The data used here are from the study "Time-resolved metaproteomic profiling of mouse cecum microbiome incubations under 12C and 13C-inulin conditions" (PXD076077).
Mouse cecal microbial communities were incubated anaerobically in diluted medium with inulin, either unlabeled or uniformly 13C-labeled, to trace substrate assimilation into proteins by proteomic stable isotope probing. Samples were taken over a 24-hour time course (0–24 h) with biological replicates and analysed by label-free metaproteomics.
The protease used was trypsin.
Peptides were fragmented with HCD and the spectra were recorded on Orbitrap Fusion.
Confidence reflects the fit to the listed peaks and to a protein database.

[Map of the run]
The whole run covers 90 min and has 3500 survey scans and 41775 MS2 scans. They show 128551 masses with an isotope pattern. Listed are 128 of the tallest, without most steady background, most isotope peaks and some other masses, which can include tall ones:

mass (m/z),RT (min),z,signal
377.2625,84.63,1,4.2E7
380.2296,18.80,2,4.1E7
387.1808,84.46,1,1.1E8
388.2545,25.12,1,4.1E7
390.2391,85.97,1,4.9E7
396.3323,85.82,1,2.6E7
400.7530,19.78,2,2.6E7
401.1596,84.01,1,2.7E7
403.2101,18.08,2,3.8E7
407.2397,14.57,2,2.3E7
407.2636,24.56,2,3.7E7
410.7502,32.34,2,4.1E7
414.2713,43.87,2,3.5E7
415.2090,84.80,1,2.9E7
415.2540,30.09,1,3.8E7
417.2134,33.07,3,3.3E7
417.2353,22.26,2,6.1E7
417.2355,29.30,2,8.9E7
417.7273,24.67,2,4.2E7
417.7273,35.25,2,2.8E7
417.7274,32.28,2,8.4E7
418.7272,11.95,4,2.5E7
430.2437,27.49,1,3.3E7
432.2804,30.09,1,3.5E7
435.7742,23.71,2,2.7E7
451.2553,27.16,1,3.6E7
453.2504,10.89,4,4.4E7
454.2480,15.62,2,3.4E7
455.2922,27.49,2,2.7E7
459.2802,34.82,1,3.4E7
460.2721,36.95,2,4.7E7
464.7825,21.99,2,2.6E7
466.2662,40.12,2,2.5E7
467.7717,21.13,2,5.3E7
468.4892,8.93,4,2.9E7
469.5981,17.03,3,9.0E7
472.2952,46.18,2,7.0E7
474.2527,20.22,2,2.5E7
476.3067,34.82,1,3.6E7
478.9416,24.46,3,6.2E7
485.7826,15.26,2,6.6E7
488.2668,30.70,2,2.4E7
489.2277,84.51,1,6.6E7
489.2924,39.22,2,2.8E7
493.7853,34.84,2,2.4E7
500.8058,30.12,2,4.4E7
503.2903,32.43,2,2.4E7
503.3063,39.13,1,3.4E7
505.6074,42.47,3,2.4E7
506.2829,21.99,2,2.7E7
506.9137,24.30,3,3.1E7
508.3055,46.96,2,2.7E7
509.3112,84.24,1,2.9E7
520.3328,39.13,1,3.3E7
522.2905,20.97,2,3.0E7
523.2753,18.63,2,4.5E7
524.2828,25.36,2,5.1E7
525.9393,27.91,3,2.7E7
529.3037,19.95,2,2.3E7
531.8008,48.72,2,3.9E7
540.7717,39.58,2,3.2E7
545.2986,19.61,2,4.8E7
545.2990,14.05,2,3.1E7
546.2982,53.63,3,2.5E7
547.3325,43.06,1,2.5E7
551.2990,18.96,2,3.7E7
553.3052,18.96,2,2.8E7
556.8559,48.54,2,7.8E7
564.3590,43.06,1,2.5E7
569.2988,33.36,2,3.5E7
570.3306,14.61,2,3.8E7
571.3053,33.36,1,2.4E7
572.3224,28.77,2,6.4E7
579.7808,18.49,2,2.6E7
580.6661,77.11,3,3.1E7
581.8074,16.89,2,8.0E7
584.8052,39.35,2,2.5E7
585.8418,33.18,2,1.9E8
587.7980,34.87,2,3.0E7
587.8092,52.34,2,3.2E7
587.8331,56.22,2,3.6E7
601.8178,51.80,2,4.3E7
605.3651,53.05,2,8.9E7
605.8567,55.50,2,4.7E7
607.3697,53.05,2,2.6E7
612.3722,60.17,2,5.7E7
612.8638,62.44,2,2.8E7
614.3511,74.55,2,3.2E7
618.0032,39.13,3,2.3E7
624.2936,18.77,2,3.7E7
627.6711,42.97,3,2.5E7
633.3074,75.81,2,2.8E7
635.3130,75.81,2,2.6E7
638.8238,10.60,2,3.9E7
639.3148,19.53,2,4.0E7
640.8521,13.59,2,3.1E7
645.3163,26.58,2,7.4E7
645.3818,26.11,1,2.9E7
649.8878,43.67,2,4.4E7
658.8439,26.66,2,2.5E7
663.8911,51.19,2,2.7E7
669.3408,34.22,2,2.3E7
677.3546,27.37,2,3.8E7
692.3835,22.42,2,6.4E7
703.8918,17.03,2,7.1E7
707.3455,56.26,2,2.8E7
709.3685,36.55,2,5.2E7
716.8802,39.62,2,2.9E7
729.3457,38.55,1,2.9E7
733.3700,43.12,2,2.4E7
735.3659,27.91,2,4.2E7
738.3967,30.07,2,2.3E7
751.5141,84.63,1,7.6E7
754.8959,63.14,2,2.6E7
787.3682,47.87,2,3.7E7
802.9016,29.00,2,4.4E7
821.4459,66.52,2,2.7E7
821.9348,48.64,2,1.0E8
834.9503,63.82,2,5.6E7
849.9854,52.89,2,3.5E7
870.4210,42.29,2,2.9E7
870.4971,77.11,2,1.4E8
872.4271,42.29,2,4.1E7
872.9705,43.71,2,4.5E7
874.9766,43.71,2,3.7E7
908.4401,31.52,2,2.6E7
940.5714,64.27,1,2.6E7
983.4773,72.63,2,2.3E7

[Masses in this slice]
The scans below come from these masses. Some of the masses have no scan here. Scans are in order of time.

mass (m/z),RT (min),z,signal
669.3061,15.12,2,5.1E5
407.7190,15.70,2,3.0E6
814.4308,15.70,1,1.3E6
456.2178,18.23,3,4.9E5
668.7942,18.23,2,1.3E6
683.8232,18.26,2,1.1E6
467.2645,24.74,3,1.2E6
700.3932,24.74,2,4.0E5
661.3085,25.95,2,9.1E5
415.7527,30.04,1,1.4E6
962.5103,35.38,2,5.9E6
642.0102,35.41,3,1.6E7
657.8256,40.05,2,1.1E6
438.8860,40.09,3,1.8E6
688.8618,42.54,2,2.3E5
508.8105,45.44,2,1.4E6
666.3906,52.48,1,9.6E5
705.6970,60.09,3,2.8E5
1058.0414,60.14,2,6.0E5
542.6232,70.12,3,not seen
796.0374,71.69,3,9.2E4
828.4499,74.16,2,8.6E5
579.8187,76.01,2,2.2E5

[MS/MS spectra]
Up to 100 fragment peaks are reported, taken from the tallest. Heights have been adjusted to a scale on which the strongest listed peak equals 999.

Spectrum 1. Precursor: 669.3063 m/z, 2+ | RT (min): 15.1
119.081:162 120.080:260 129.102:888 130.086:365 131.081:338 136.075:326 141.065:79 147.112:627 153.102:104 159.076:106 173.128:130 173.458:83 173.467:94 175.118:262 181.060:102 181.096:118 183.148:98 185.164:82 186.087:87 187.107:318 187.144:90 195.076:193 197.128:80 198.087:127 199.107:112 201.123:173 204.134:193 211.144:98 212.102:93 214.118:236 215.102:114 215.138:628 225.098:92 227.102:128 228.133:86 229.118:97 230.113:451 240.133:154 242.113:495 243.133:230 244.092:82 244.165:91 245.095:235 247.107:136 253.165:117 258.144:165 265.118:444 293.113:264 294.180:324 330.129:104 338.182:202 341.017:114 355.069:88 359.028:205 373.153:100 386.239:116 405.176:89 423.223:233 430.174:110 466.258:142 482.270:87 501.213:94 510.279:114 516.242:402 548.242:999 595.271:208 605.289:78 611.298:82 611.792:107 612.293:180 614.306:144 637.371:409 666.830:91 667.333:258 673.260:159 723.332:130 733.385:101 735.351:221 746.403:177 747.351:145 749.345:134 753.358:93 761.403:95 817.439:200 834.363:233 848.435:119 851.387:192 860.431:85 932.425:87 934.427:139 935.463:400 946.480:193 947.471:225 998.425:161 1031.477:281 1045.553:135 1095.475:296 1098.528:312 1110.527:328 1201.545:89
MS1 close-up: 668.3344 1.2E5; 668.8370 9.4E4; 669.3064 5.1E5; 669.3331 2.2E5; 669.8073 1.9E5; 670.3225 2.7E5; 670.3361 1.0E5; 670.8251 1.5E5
Explained peaks:
mz,ion
147.11,y1+
423.22,y3+
595.27,y5+
723.33,y6+
851.39,y7+
998.43,y8+
1095.48,y9+
548.24,y9++
243.13,b2+
129.10,y1-H2O+
130.09,y1-NH3+
258.14,y2-H2O+
834.36,y7-NH3+
934.43,y8-CH4SO+
1031.48,y9-CH4SO+
516.24,y9-CH4SO++
215.14,a2+
373.15,int PM[Oxidation]Q
501.21,int PM[Oxidation]QQ
673.26,int PM[Oxidation]QQGD
120.08,F immonium
Sequences that fit: {"LEPM[Oxidation]QQGDFEK": "99%"}

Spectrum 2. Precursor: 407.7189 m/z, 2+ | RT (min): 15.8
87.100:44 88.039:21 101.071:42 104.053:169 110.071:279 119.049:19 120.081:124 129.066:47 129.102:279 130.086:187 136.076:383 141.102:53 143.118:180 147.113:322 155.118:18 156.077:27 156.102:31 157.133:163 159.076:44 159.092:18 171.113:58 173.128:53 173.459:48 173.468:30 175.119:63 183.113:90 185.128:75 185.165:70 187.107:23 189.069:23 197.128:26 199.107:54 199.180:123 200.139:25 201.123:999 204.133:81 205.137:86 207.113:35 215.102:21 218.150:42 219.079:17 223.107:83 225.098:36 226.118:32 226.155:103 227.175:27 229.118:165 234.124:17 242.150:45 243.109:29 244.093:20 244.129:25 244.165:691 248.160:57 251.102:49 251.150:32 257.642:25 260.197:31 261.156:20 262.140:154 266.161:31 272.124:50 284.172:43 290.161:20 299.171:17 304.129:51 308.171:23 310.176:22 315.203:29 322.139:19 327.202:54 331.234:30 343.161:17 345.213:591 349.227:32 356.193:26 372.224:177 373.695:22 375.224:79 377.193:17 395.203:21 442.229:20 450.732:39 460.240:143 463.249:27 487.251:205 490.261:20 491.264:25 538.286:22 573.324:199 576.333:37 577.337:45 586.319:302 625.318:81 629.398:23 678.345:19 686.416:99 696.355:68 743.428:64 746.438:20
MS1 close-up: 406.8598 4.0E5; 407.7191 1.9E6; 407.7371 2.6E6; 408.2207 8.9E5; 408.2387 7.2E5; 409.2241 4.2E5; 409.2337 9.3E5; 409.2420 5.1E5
Explained peaks:
mz,ion
147.11,y1+
244.17,y2+
315.20,y3+
372.22,y4+
487.25,y5+
244.13,y5++
586.32,y6+
229.12,b2+
129.10,y1-H2O+
130.09,y1-NH3+
226.16,y2-H2O+
310.18,b3-H2O+
88.04,a1+
201.12,a2+
226.12,int GAP
244.09,int DGA
272.12,int VDG
343.16,int VDGA
Sequences that fit: {"DLVDGAPK": "90%"}

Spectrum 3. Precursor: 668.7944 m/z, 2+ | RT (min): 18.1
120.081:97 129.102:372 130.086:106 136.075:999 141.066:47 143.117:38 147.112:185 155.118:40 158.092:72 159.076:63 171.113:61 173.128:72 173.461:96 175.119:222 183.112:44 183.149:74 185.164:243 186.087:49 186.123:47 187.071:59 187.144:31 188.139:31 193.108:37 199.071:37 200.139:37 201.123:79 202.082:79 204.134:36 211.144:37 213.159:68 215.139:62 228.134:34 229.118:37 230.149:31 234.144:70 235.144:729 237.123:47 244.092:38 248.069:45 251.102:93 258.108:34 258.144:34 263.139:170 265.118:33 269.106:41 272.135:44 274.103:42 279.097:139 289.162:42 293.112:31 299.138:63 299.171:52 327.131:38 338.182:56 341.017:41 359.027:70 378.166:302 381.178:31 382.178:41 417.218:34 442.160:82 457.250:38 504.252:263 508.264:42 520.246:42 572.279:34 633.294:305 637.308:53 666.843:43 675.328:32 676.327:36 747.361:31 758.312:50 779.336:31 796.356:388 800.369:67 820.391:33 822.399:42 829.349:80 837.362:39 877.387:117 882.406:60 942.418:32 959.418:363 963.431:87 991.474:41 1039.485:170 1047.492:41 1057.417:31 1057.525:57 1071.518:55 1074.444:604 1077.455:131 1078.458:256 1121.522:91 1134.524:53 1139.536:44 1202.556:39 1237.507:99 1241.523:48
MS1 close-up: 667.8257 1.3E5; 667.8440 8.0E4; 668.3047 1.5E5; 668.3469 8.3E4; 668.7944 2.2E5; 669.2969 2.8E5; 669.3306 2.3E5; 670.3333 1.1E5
Explained peaks:
mz,ion
175.12,y1+
289.16,y2+
417.22,y3+
504.25,y4+
633.29,y5+
796.36,y6+
959.42,y7+
1074.44,y8+
1237.51,y9+
263.14,b2+
378.17,b3+
158.09,y1-NH3+
272.14,y2-NH3+
779.34,y6-NH3+
1057.42,y8-NH3+
235.14,a2+
251.10,int YD-CO
265.12,int YE-CO
279.10,int YD
293.11,int YE
299.14,int YY-CO
327.13,int YY
442.16,int YDY
136.08,Y immonium
Sequences that fit: {"VYDYYESQNR": "99%"}

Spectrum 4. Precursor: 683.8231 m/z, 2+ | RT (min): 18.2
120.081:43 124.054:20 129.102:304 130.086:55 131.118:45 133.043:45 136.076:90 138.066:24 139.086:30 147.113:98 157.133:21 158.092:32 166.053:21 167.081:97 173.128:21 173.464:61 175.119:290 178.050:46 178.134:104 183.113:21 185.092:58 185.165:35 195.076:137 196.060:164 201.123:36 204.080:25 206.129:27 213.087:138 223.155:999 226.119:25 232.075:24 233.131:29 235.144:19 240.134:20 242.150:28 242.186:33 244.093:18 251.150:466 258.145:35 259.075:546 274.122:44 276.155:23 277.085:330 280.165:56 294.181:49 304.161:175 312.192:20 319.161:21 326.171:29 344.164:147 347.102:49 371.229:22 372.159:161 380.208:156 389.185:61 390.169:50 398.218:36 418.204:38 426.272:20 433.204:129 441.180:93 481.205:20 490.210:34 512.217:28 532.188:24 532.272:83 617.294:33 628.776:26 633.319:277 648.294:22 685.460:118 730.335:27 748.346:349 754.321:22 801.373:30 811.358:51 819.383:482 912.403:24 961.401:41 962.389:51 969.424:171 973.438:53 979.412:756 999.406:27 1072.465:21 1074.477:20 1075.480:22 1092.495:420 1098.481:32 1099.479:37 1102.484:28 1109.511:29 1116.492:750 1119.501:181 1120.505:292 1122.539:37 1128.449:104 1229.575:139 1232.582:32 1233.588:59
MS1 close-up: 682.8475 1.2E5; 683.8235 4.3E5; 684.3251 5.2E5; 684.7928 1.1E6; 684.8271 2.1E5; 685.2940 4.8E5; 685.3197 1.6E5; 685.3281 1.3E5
Explained peaks:
mz,ion
175.12,y1+
418.20,y3+
648.29,y5+
811.36,y6+
912.40,y7+
969.42,y8+
1116.49,y9+
1229.58,y10+
251.15,b2+
398.22,b3+
158.09,y1-NH3+
1098.48,y9-H2O+
380.21,b3-H2O+
223.16,a2+
120.08,F immonium
136.08,Y immonium
1099.48,y9-H2O+ isotope
Sequences that fit: {"HIFGTYTEQDR": "99%"}
Probable second peptide in the scan: EM[Oxidation]IC[Carbamidomethyl]ADTVEER/2 at m/z 684.79, with b2+ 277.09, y2+ 304.16, b3+ 390.17, y3+ 433.20, y4+ 532.27, y5+ 633.32, y6+ 748.35, y7+ 819.38, y8+ 979.41, y9+ 1092.50

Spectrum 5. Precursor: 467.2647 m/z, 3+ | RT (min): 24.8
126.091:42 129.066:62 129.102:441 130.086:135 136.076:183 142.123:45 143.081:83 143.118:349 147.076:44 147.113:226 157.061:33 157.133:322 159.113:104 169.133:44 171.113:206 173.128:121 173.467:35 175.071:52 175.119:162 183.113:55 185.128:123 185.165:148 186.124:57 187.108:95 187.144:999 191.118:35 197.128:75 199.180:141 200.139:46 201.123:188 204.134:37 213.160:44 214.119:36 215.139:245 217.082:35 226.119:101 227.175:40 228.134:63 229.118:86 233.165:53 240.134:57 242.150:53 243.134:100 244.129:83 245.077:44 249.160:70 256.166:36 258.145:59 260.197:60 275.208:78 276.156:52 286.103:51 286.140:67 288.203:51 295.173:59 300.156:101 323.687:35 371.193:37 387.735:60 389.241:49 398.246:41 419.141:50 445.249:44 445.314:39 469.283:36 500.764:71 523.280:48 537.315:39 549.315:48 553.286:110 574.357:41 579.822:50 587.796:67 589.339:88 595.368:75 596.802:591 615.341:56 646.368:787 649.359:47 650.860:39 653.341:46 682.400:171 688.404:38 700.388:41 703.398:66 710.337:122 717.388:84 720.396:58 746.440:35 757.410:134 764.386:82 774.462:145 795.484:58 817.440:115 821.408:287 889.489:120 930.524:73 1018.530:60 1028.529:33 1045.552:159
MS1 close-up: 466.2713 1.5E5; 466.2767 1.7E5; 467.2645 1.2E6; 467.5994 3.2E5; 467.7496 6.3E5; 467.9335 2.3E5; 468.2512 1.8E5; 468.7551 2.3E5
Explained peaks:
mz,ion
147.11,y1+
275.21,y2+
445.31,y4+
574.36,y5+
703.40,y6+
817.44,y7+
930.52,y8+
1045.55,y9+
523.28,y9++
579.82,y10++
615.34,y11++
650.86,y12++
171.11,b2+
242.15,b3+
129.10,y1-H2O+
130.09,y1-NH3+
1028.53,y9-NH3+
143.12,a2+
Sequences that fit: {"VAALDLNEEAVKK": "99%"}

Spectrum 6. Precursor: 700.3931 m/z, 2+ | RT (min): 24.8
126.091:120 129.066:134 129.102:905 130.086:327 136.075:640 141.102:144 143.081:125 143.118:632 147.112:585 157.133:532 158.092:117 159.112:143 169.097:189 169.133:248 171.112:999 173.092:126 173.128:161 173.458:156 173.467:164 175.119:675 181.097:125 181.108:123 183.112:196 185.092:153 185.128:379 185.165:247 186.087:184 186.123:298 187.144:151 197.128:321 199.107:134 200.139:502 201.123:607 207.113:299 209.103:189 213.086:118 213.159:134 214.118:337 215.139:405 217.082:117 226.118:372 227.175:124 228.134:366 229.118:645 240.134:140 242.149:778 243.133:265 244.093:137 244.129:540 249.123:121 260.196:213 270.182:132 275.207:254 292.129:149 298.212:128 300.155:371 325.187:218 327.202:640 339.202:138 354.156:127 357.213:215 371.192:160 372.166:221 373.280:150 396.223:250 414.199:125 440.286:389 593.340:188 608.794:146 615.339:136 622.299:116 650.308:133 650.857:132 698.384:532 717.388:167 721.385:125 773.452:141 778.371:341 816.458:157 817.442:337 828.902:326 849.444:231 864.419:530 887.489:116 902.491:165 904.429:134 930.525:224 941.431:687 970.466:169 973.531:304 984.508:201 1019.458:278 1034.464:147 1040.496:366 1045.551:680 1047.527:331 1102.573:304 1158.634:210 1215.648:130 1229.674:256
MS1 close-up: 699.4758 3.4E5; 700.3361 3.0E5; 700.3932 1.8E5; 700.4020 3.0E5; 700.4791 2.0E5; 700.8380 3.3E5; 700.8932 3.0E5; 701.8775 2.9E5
Same neutral mass as scan 5, at another charge and at about the same time. The peaks in common include scan 5's b3+, y1+, y2+, y7+, y8+, y9+, y11++ and y12++.
Explained peaks:
mz,ion
147.11,y1+
275.21,y2+
817.44,y7+
930.53,y8+
1045.55,y9+
1158.63,y10+
1229.67,y11+
615.34,y11++
650.86,y12++
171.11,b2+
242.15,b3+
129.10,y1-H2O+
130.09,y1-NH3+
143.12,a2+
Sequences that fit: {"VAALDLNEEAVKK": "99%"}

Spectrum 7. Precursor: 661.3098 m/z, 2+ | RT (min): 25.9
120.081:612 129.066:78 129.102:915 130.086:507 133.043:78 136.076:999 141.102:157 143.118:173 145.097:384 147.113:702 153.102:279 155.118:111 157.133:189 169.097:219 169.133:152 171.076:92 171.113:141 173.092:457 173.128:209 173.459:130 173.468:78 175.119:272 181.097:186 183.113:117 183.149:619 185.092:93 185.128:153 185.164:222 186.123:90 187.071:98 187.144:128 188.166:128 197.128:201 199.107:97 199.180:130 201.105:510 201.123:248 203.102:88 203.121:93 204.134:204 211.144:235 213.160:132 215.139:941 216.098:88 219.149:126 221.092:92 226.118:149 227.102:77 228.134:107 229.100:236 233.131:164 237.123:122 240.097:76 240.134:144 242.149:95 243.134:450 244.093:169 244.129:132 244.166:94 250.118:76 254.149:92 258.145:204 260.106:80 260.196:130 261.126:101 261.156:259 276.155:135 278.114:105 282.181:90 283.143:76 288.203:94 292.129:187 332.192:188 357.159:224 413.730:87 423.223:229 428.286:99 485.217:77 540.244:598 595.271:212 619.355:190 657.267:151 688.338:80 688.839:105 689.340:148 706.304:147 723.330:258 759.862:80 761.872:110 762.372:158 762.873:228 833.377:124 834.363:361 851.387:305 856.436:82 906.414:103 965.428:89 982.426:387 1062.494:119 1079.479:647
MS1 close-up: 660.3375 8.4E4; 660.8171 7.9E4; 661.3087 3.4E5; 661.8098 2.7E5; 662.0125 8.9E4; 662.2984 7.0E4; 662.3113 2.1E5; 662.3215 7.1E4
Compared with scan 1, the neutral mass is about 15.99 Da lighter. The peaks in common include that scan's b2+, y1+, y3+, y5+, y6+ and y7+. Moved by the same mass, divided by the ion's charge: scan 1's y8+ to 982.43, y9+ to 1079.48, y9++ to 540.24.
Explained peaks:
mz,ion
147.11,y1+
276.16,y2+
423.22,y3+
595.27,y5+
723.33,y6+
851.39,y7+
982.43,y8+
1079.48,y9+
540.24,y9++
243.13,b2+
129.10,y1-H2O+
130.09,y1-NH3+
258.15,y2-H2O+
706.30,y6-NH3+
833.38,y7-H2O+
834.36,y7-NH3+
215.14,a2+
357.16,int PMQ
485.22,int PMQQ
657.27,int PMQQGD
120.08,F immonium
Sequences that fit: {"LEPMQQGDFEK": "99%"}

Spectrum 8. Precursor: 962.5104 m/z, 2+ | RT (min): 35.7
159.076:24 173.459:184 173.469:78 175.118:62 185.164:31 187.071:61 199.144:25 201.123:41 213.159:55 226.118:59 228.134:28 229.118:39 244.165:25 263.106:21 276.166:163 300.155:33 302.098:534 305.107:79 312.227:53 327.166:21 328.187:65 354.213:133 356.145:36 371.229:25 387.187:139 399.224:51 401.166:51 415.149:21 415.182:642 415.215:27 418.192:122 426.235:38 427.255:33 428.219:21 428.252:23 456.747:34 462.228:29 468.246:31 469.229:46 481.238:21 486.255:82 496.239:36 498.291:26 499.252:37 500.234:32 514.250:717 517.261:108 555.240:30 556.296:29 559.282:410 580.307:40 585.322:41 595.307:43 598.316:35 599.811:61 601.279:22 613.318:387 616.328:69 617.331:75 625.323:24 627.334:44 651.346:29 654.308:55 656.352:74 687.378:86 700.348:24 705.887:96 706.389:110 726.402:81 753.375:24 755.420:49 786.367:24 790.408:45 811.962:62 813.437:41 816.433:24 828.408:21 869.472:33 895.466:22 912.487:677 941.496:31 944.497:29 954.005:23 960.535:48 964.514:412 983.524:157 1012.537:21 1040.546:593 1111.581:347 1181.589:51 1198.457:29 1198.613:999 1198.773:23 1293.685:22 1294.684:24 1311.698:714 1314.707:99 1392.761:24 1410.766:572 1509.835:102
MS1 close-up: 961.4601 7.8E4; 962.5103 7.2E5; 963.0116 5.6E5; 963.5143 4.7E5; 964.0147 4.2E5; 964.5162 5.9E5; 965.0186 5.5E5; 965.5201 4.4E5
Explained peaks:
mz,ion
175.12,y1+
276.17,y2+
462.23,y4+
559.28,y5+
687.38,y6+
912.49,y8+
983.52,y9+
1040.55,y10+
1111.58,y11+
556.30,y11++
1198.61,y12+
599.81,y12++
1311.70,y13+
656.35,y13++
1410.77,y14+
705.89,y14++
1509.84,y15+
755.42,y15++
811.96,y16++
869.47,y17++
187.07,b2+
302.10,b3+
415.18,b4+
514.25,b5+
613.32,b6+
726.40,b7+
813.44,b8+
941.50,b10+
1012.54,b11+
895.47,y8-NH3+
1181.59,y12-NH3+
1293.69,y13-H2O+
1294.68,y13-NH3+
1392.76,y14-H2O+
496.24,b5-H2O+
595.31,b6-H2O+
159.08,a2+
387.19,a4+
486.26,a5+
585.32,a6+
185.16,int LV-CO
199.14,int VV
201.12,int IS
213.16,int LV
226.12,int PQ
229.12,int DL
300.16,int ADL
312.23,int LVV
328.19,int DLV
354.21,int PQK
371.23,int VISA
399.22,int ADLV
427.26,int DLVV
706.39,y14++ isotope
Sequences that fit: {"DADLVVISAGAPQKPGETR": "99%"}

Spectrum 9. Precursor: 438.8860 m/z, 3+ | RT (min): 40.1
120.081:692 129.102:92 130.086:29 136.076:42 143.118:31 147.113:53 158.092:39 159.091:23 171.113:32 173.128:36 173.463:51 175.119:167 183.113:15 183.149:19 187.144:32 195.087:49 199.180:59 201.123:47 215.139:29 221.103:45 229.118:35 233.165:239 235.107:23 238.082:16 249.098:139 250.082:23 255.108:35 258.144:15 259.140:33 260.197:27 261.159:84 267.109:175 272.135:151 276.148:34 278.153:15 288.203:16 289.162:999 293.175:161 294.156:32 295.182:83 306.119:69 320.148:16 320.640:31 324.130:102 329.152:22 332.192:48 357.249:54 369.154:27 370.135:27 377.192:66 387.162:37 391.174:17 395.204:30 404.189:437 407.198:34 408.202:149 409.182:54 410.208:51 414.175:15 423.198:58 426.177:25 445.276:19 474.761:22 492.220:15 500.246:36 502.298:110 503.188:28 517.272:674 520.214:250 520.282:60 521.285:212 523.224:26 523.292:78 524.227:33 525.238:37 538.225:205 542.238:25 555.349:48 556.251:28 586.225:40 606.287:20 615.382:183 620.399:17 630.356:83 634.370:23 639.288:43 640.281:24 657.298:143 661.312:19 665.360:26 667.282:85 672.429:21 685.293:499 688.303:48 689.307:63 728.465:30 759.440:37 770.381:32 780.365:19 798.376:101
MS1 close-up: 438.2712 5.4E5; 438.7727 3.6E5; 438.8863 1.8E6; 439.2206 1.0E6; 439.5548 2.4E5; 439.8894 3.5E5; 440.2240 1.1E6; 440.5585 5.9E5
Explained peaks:
mz,ion
175.12,y1+
289.16,y2+
404.19,y3+
517.27,y4+
259.14,y4++
630.36,y5+
267.11,b2+
324.13,b3+
423.20,b4+
538.23,b5+
685.29,b6+
798.38,b7+
158.09,y1-NH3+
272.14,y2-NH3+
387.16,y3-NH3+
500.25,y4-NH3+
249.10,b2-H2O+
306.12,b3-H2O+
520.21,b5-H2O+
667.28,b6-H2O+
780.37,b7-H2O+
395.20,a4+
657.30,a6+
770.38,a7+
195.09,int HG
201.12,int LD-CO
229.12,int LD
233.17,int FL-CO
261.16,int FL
294.16,int HGV
409.18,int HGVD
120.08,F immonium
Sequences that fit: {"EHGVDFLLDNR": "99%"}

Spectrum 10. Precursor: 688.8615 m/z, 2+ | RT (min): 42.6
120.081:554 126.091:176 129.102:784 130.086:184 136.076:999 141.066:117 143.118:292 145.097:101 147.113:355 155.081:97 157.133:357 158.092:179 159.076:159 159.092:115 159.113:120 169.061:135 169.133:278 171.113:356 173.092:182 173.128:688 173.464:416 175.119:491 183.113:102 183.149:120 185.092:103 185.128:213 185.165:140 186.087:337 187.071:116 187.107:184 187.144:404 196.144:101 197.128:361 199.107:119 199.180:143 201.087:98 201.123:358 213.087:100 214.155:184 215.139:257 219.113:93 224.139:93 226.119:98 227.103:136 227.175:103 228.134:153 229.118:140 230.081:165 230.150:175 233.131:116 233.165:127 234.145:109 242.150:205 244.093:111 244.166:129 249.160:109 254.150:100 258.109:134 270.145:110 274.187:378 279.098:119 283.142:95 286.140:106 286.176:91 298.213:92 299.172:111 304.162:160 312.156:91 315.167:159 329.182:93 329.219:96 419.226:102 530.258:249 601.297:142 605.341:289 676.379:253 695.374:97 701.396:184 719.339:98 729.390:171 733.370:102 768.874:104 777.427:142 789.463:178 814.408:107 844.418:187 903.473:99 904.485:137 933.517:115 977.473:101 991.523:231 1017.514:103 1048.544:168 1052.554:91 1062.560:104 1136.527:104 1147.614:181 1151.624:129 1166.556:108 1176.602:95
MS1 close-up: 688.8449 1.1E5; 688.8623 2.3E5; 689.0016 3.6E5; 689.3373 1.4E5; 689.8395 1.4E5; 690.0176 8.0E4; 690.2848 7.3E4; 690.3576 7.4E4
Explained peaks:
mz,ion
175.12,y1+
274.19,y2+
605.34,y5+
676.38,y6+
789.46,y7+
904.49,y8+
991.52,y9+
1062.56,y10+
1176.60,y11+
201.12,b2+
315.17,b3+
158.09,y1-NH3+
183.11,b2-H2O+
173.13,a2+
299.17,int INA
136.08,Y immonium
Sequences that fit: {"SINASDLAPAYVR": "99%"}
Probable second peptide in the scan: LGTGEAVAFDM[Oxidation]IDKAPEER/3 at m/z 689.00, with b2+ 171.11, y2+ 304.16, b4+ 329.18, y4+ 530.26, y5+ 601.30, y6+ 729.39, y7+ 844.42

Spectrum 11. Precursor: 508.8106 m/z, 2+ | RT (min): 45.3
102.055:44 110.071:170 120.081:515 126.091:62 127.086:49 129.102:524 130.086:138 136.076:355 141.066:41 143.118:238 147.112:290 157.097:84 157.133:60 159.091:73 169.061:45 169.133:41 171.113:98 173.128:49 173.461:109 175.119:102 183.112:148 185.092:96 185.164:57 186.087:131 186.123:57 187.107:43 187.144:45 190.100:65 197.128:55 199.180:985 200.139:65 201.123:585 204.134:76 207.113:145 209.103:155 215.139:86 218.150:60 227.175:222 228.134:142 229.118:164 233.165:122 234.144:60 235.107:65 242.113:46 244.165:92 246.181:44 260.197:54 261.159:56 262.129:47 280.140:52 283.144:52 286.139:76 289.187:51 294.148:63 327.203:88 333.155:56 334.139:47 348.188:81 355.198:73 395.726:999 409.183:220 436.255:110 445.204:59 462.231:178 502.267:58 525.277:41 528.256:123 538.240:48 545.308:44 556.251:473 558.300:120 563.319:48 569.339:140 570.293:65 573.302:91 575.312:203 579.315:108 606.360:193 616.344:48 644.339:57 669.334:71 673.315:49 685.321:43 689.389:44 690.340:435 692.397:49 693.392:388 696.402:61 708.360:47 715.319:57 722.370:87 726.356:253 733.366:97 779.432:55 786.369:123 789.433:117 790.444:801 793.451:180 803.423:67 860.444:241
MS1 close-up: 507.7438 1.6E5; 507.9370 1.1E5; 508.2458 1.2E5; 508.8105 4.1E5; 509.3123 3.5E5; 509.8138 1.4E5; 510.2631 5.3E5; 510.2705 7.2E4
Explained peaks:
mz,ion
147.11,y1+
218.15,y2+
289.19,y3+
436.26,y4+
606.36,y6+
693.39,y7+
790.44,y8+
395.73,y8++
227.18,b2+
129.10,y1-H2O+
130.09,y1-NH3+
200.14,y2-H2O+
201.12,y2-NH3+
199.18,a2+
242.11,int PSG
355.20,int IPSG
502.27,int PSGIF
573.30,int PSGIFA
120.08,F immonium
Sequences that fit: {"LIPSGIFAAK": "99%"}

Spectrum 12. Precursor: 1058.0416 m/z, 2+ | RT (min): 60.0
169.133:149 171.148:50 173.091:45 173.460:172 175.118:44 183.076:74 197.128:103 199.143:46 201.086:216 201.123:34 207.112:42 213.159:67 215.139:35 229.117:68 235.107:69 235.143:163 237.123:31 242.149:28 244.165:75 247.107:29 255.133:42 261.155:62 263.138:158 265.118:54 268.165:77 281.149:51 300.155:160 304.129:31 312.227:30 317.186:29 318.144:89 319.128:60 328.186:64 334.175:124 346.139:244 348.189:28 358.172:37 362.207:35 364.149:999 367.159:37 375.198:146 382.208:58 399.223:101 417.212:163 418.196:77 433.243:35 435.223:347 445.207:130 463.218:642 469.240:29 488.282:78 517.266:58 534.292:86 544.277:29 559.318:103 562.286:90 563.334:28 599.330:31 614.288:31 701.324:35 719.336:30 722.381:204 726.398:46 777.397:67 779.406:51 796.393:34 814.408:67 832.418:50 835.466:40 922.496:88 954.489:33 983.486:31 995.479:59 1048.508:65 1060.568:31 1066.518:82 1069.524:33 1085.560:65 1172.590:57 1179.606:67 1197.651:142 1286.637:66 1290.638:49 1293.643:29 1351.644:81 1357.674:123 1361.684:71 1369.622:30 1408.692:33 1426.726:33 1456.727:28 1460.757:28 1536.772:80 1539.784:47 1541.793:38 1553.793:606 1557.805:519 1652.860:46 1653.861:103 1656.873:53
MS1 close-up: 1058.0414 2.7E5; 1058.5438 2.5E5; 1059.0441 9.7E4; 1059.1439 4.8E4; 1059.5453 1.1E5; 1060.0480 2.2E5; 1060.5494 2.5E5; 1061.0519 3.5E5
Explained peaks:
mz,ion
261.16,y2+
375.20,y3+
488.28,y4+
559.32,y5+
722.38,y6+
835.47,y7+
922.50,y8+
1085.56,y9+
1172.59,y10+
1286.64,y11+
1357.67,y12+
1456.73,y13+
1553.79,y14+
777.40,y14++
1652.86,y15+
201.09,b2+
364.15,b3+
463.22,b4+
562.29,b5+
358.17,y3-NH3+
1536.77,y14-NH3+
183.08,b2-H2O+
346.14,b3-H2O+
445.21,b4-H2O+
544.28,b5-H2O+
173.09,a2+
435.22,a4+
534.29,a5+
169.13,int VP-CO
171.15,int VV-CO
197.13,int VP
199.14,int VV
201.12,int SI
207.11,int AY-CO
235.11,int AY
235.14,int YV-CO
263.14,int YV
268.17,int PVA
334.18,int AYV
348.19,int IYA
362.21,int YVV
382.21,int PVAN
433.24,int AYVV
469.24,int PVANS
Sequences that fit: {"EAYVVPVANSYSIYAINNK": "99%"}

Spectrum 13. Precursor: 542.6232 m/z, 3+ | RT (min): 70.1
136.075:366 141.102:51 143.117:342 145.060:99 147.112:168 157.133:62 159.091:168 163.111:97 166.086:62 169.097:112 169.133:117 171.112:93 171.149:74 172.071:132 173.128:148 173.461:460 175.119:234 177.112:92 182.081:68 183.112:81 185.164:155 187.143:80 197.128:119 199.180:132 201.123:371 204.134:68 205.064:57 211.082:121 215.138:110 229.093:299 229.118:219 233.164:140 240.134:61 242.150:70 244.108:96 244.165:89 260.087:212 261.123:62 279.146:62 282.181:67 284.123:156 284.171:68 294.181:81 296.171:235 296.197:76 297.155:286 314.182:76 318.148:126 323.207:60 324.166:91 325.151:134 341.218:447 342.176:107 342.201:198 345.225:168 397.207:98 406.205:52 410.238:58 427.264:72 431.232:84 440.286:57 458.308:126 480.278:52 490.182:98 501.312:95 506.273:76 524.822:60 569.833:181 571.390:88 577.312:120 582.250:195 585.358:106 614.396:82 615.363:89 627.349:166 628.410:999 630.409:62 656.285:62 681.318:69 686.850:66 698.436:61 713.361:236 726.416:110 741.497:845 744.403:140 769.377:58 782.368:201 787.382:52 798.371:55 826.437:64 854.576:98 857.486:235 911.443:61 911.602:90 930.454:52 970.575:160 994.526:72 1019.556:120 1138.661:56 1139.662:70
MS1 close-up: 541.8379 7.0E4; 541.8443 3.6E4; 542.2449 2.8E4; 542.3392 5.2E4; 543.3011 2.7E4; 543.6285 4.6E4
Explained peaks:
mz,ion
147.11,y1+
284.17,y2+
615.36,y5+
744.40,y6+
857.49,y7+
970.58,y8+
1138.66,y10+
569.83,y10++
627.35,y11++
145.06,b2+
260.09,b3+
656.29,b7+
769.38,b8+
1139.66,y10+ isotope
Sequences that fit: {"SGDIDPAIIEFIAHK": "90%"}

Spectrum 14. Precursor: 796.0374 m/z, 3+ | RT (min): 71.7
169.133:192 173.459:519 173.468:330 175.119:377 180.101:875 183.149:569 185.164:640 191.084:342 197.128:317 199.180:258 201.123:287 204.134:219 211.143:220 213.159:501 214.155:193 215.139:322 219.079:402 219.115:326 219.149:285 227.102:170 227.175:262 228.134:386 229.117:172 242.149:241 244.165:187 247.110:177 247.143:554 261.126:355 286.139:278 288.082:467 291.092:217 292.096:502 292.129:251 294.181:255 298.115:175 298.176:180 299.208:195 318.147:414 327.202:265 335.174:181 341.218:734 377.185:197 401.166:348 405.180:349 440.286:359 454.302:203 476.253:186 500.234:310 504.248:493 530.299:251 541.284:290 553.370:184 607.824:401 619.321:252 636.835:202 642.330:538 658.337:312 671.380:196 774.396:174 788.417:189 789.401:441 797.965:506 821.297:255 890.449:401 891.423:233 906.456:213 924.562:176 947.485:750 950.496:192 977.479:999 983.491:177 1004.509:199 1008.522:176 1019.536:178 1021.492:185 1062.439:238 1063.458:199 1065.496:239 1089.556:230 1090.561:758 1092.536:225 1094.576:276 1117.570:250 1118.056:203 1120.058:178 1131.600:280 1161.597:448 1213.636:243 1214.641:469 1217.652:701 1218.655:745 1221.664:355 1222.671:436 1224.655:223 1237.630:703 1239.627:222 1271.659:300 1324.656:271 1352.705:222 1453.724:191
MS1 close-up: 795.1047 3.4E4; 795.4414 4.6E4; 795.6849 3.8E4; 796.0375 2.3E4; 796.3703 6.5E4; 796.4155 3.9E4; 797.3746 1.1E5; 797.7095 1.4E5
Explained peaks:
mz,ion
175.12,y1+
541.28,y5+
642.33,y6+
789.40,y7+
890.45,y8+
977.48,y9+
1090.56,y10+
1161.60,y11+
1324.66,y12+
261.13,b2+
318.15,b3+
821.30,b8+
1062.44,b10+
774.40,y14-H2O++
197.13,b2-CH4SO+
Sequences that fit: {"LM[Oxidation]GADDSDIQYALSTFTGATHR": "99%"}

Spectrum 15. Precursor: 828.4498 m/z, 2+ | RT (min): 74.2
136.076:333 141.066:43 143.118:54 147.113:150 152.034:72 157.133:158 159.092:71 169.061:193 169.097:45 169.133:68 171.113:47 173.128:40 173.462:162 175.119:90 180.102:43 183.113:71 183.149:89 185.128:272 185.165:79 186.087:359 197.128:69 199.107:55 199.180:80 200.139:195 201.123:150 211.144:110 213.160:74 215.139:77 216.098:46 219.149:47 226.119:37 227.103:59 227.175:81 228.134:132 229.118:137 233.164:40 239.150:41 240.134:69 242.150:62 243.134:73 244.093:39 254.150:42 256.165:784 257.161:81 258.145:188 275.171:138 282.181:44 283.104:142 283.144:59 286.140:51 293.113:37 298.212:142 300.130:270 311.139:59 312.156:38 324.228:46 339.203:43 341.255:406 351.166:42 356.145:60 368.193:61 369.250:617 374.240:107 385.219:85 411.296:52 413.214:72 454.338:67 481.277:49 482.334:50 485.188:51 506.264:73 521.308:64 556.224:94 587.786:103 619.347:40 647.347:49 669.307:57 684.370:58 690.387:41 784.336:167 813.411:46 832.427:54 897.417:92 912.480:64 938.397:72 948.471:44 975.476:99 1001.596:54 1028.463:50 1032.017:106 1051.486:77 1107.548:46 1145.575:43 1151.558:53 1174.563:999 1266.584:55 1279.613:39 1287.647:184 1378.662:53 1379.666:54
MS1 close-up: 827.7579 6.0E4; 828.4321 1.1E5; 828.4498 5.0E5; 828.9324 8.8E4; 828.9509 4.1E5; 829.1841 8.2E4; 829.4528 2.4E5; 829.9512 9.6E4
Explained peaks:
mz,ion
147.11,y1+
506.26,y4+
619.35,y5+
690.39,y6+
948.47,y8+
1174.56,y10+
587.79,y10++
1287.65,y11+
185.13,b2+
256.17,b3+
369.25,b4+
482.33,b5+
157.13,a2+
341.26,a4+
454.34,a5+
298.21,int AII
324.23,int IIP
356.15,int PEE
485.19,int PEEE
556.22,int PEEEA
669.31,int PEEEAI
Sequences that fit: {"LAAIIPEEEAIDLMK": "99%"}

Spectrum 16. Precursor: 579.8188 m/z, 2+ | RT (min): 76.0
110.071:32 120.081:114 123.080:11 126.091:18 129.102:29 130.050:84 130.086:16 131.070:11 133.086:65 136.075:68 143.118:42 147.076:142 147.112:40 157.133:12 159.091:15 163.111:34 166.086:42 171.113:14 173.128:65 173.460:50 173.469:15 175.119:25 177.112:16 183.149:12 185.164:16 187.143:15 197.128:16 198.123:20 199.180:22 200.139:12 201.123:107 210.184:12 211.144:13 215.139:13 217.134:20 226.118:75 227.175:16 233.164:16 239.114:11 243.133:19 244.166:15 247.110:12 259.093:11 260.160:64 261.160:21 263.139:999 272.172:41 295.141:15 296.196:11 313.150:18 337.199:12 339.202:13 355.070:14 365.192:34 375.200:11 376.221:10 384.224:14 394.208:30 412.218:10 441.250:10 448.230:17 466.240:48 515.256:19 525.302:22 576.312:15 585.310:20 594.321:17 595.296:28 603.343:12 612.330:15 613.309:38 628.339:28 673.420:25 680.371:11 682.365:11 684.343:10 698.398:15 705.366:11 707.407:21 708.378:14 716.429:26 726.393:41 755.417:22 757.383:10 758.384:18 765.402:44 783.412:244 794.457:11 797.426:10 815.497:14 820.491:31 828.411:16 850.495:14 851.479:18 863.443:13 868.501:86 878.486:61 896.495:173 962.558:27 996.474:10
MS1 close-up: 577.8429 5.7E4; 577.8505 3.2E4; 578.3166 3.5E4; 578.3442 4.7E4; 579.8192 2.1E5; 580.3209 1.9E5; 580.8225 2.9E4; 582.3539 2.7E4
Explained peaks:
mz,ion
166.09,y1+
263.14,y2+
376.22,y3+
365.19,b4+
466.24,b5+
613.31,b6+
726.39,b7+
783.41,b8+
896.50,b9+
448.23,b5-H2O+
595.30,b6-H2O+
708.38,b7-H2O+
765.40,b8-H2O+
878.49,b9-H2O+
200.14,a3+
337.20,a4+
585.31,a6+
698.40,a7+
755.42,a8+
868.50,a9+
143.12,int LG-CO
171.11,int LG
183.15,int IP-CO
211.14,int IP
233.16,int FL-CO
239.11,int HT
261.16,int FL
110.07,H immonium
120.08,F immonium
Sequences that fit: {"AGVHTFLGIPF": "99%"}

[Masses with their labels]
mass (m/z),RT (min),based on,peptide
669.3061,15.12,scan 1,LEPM[Oxidation]QQGDFEK
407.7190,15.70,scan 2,DLVDGAPK
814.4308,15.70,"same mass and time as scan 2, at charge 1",DLVDGAPK
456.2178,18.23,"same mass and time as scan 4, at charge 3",HIFGTYTEQDR
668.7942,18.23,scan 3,VYDYYESQNR
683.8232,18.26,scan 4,HIFGTYTEQDR
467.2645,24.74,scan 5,VAALDLNEEAVKK
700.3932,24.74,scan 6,VAALDLNEEAVKK
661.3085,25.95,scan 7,LEPMQQGDFEK
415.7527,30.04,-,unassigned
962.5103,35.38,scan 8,DADLVVISAGAPQKPGETR
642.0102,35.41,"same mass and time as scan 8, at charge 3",DADLVVISAGAPQKPGETR
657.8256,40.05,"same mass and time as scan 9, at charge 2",EHGVDFLLDNR
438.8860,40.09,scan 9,EHGVDFLLDNR
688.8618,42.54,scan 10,SINASDLAPAYVR
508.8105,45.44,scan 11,LIPSGIFAAK
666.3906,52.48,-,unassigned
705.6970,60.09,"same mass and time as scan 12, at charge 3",EAYVVPVANSYSIYAINNK
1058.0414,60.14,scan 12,EAYVVPVANSYSIYAINNK
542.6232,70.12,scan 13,SGDIDPAIIEFIAHK
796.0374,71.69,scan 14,LM[Oxidation]GADDSDIQYALSTFTGATHR
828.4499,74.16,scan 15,LAAIIPEEEAIDLMK
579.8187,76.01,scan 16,AGVHTFLGIPF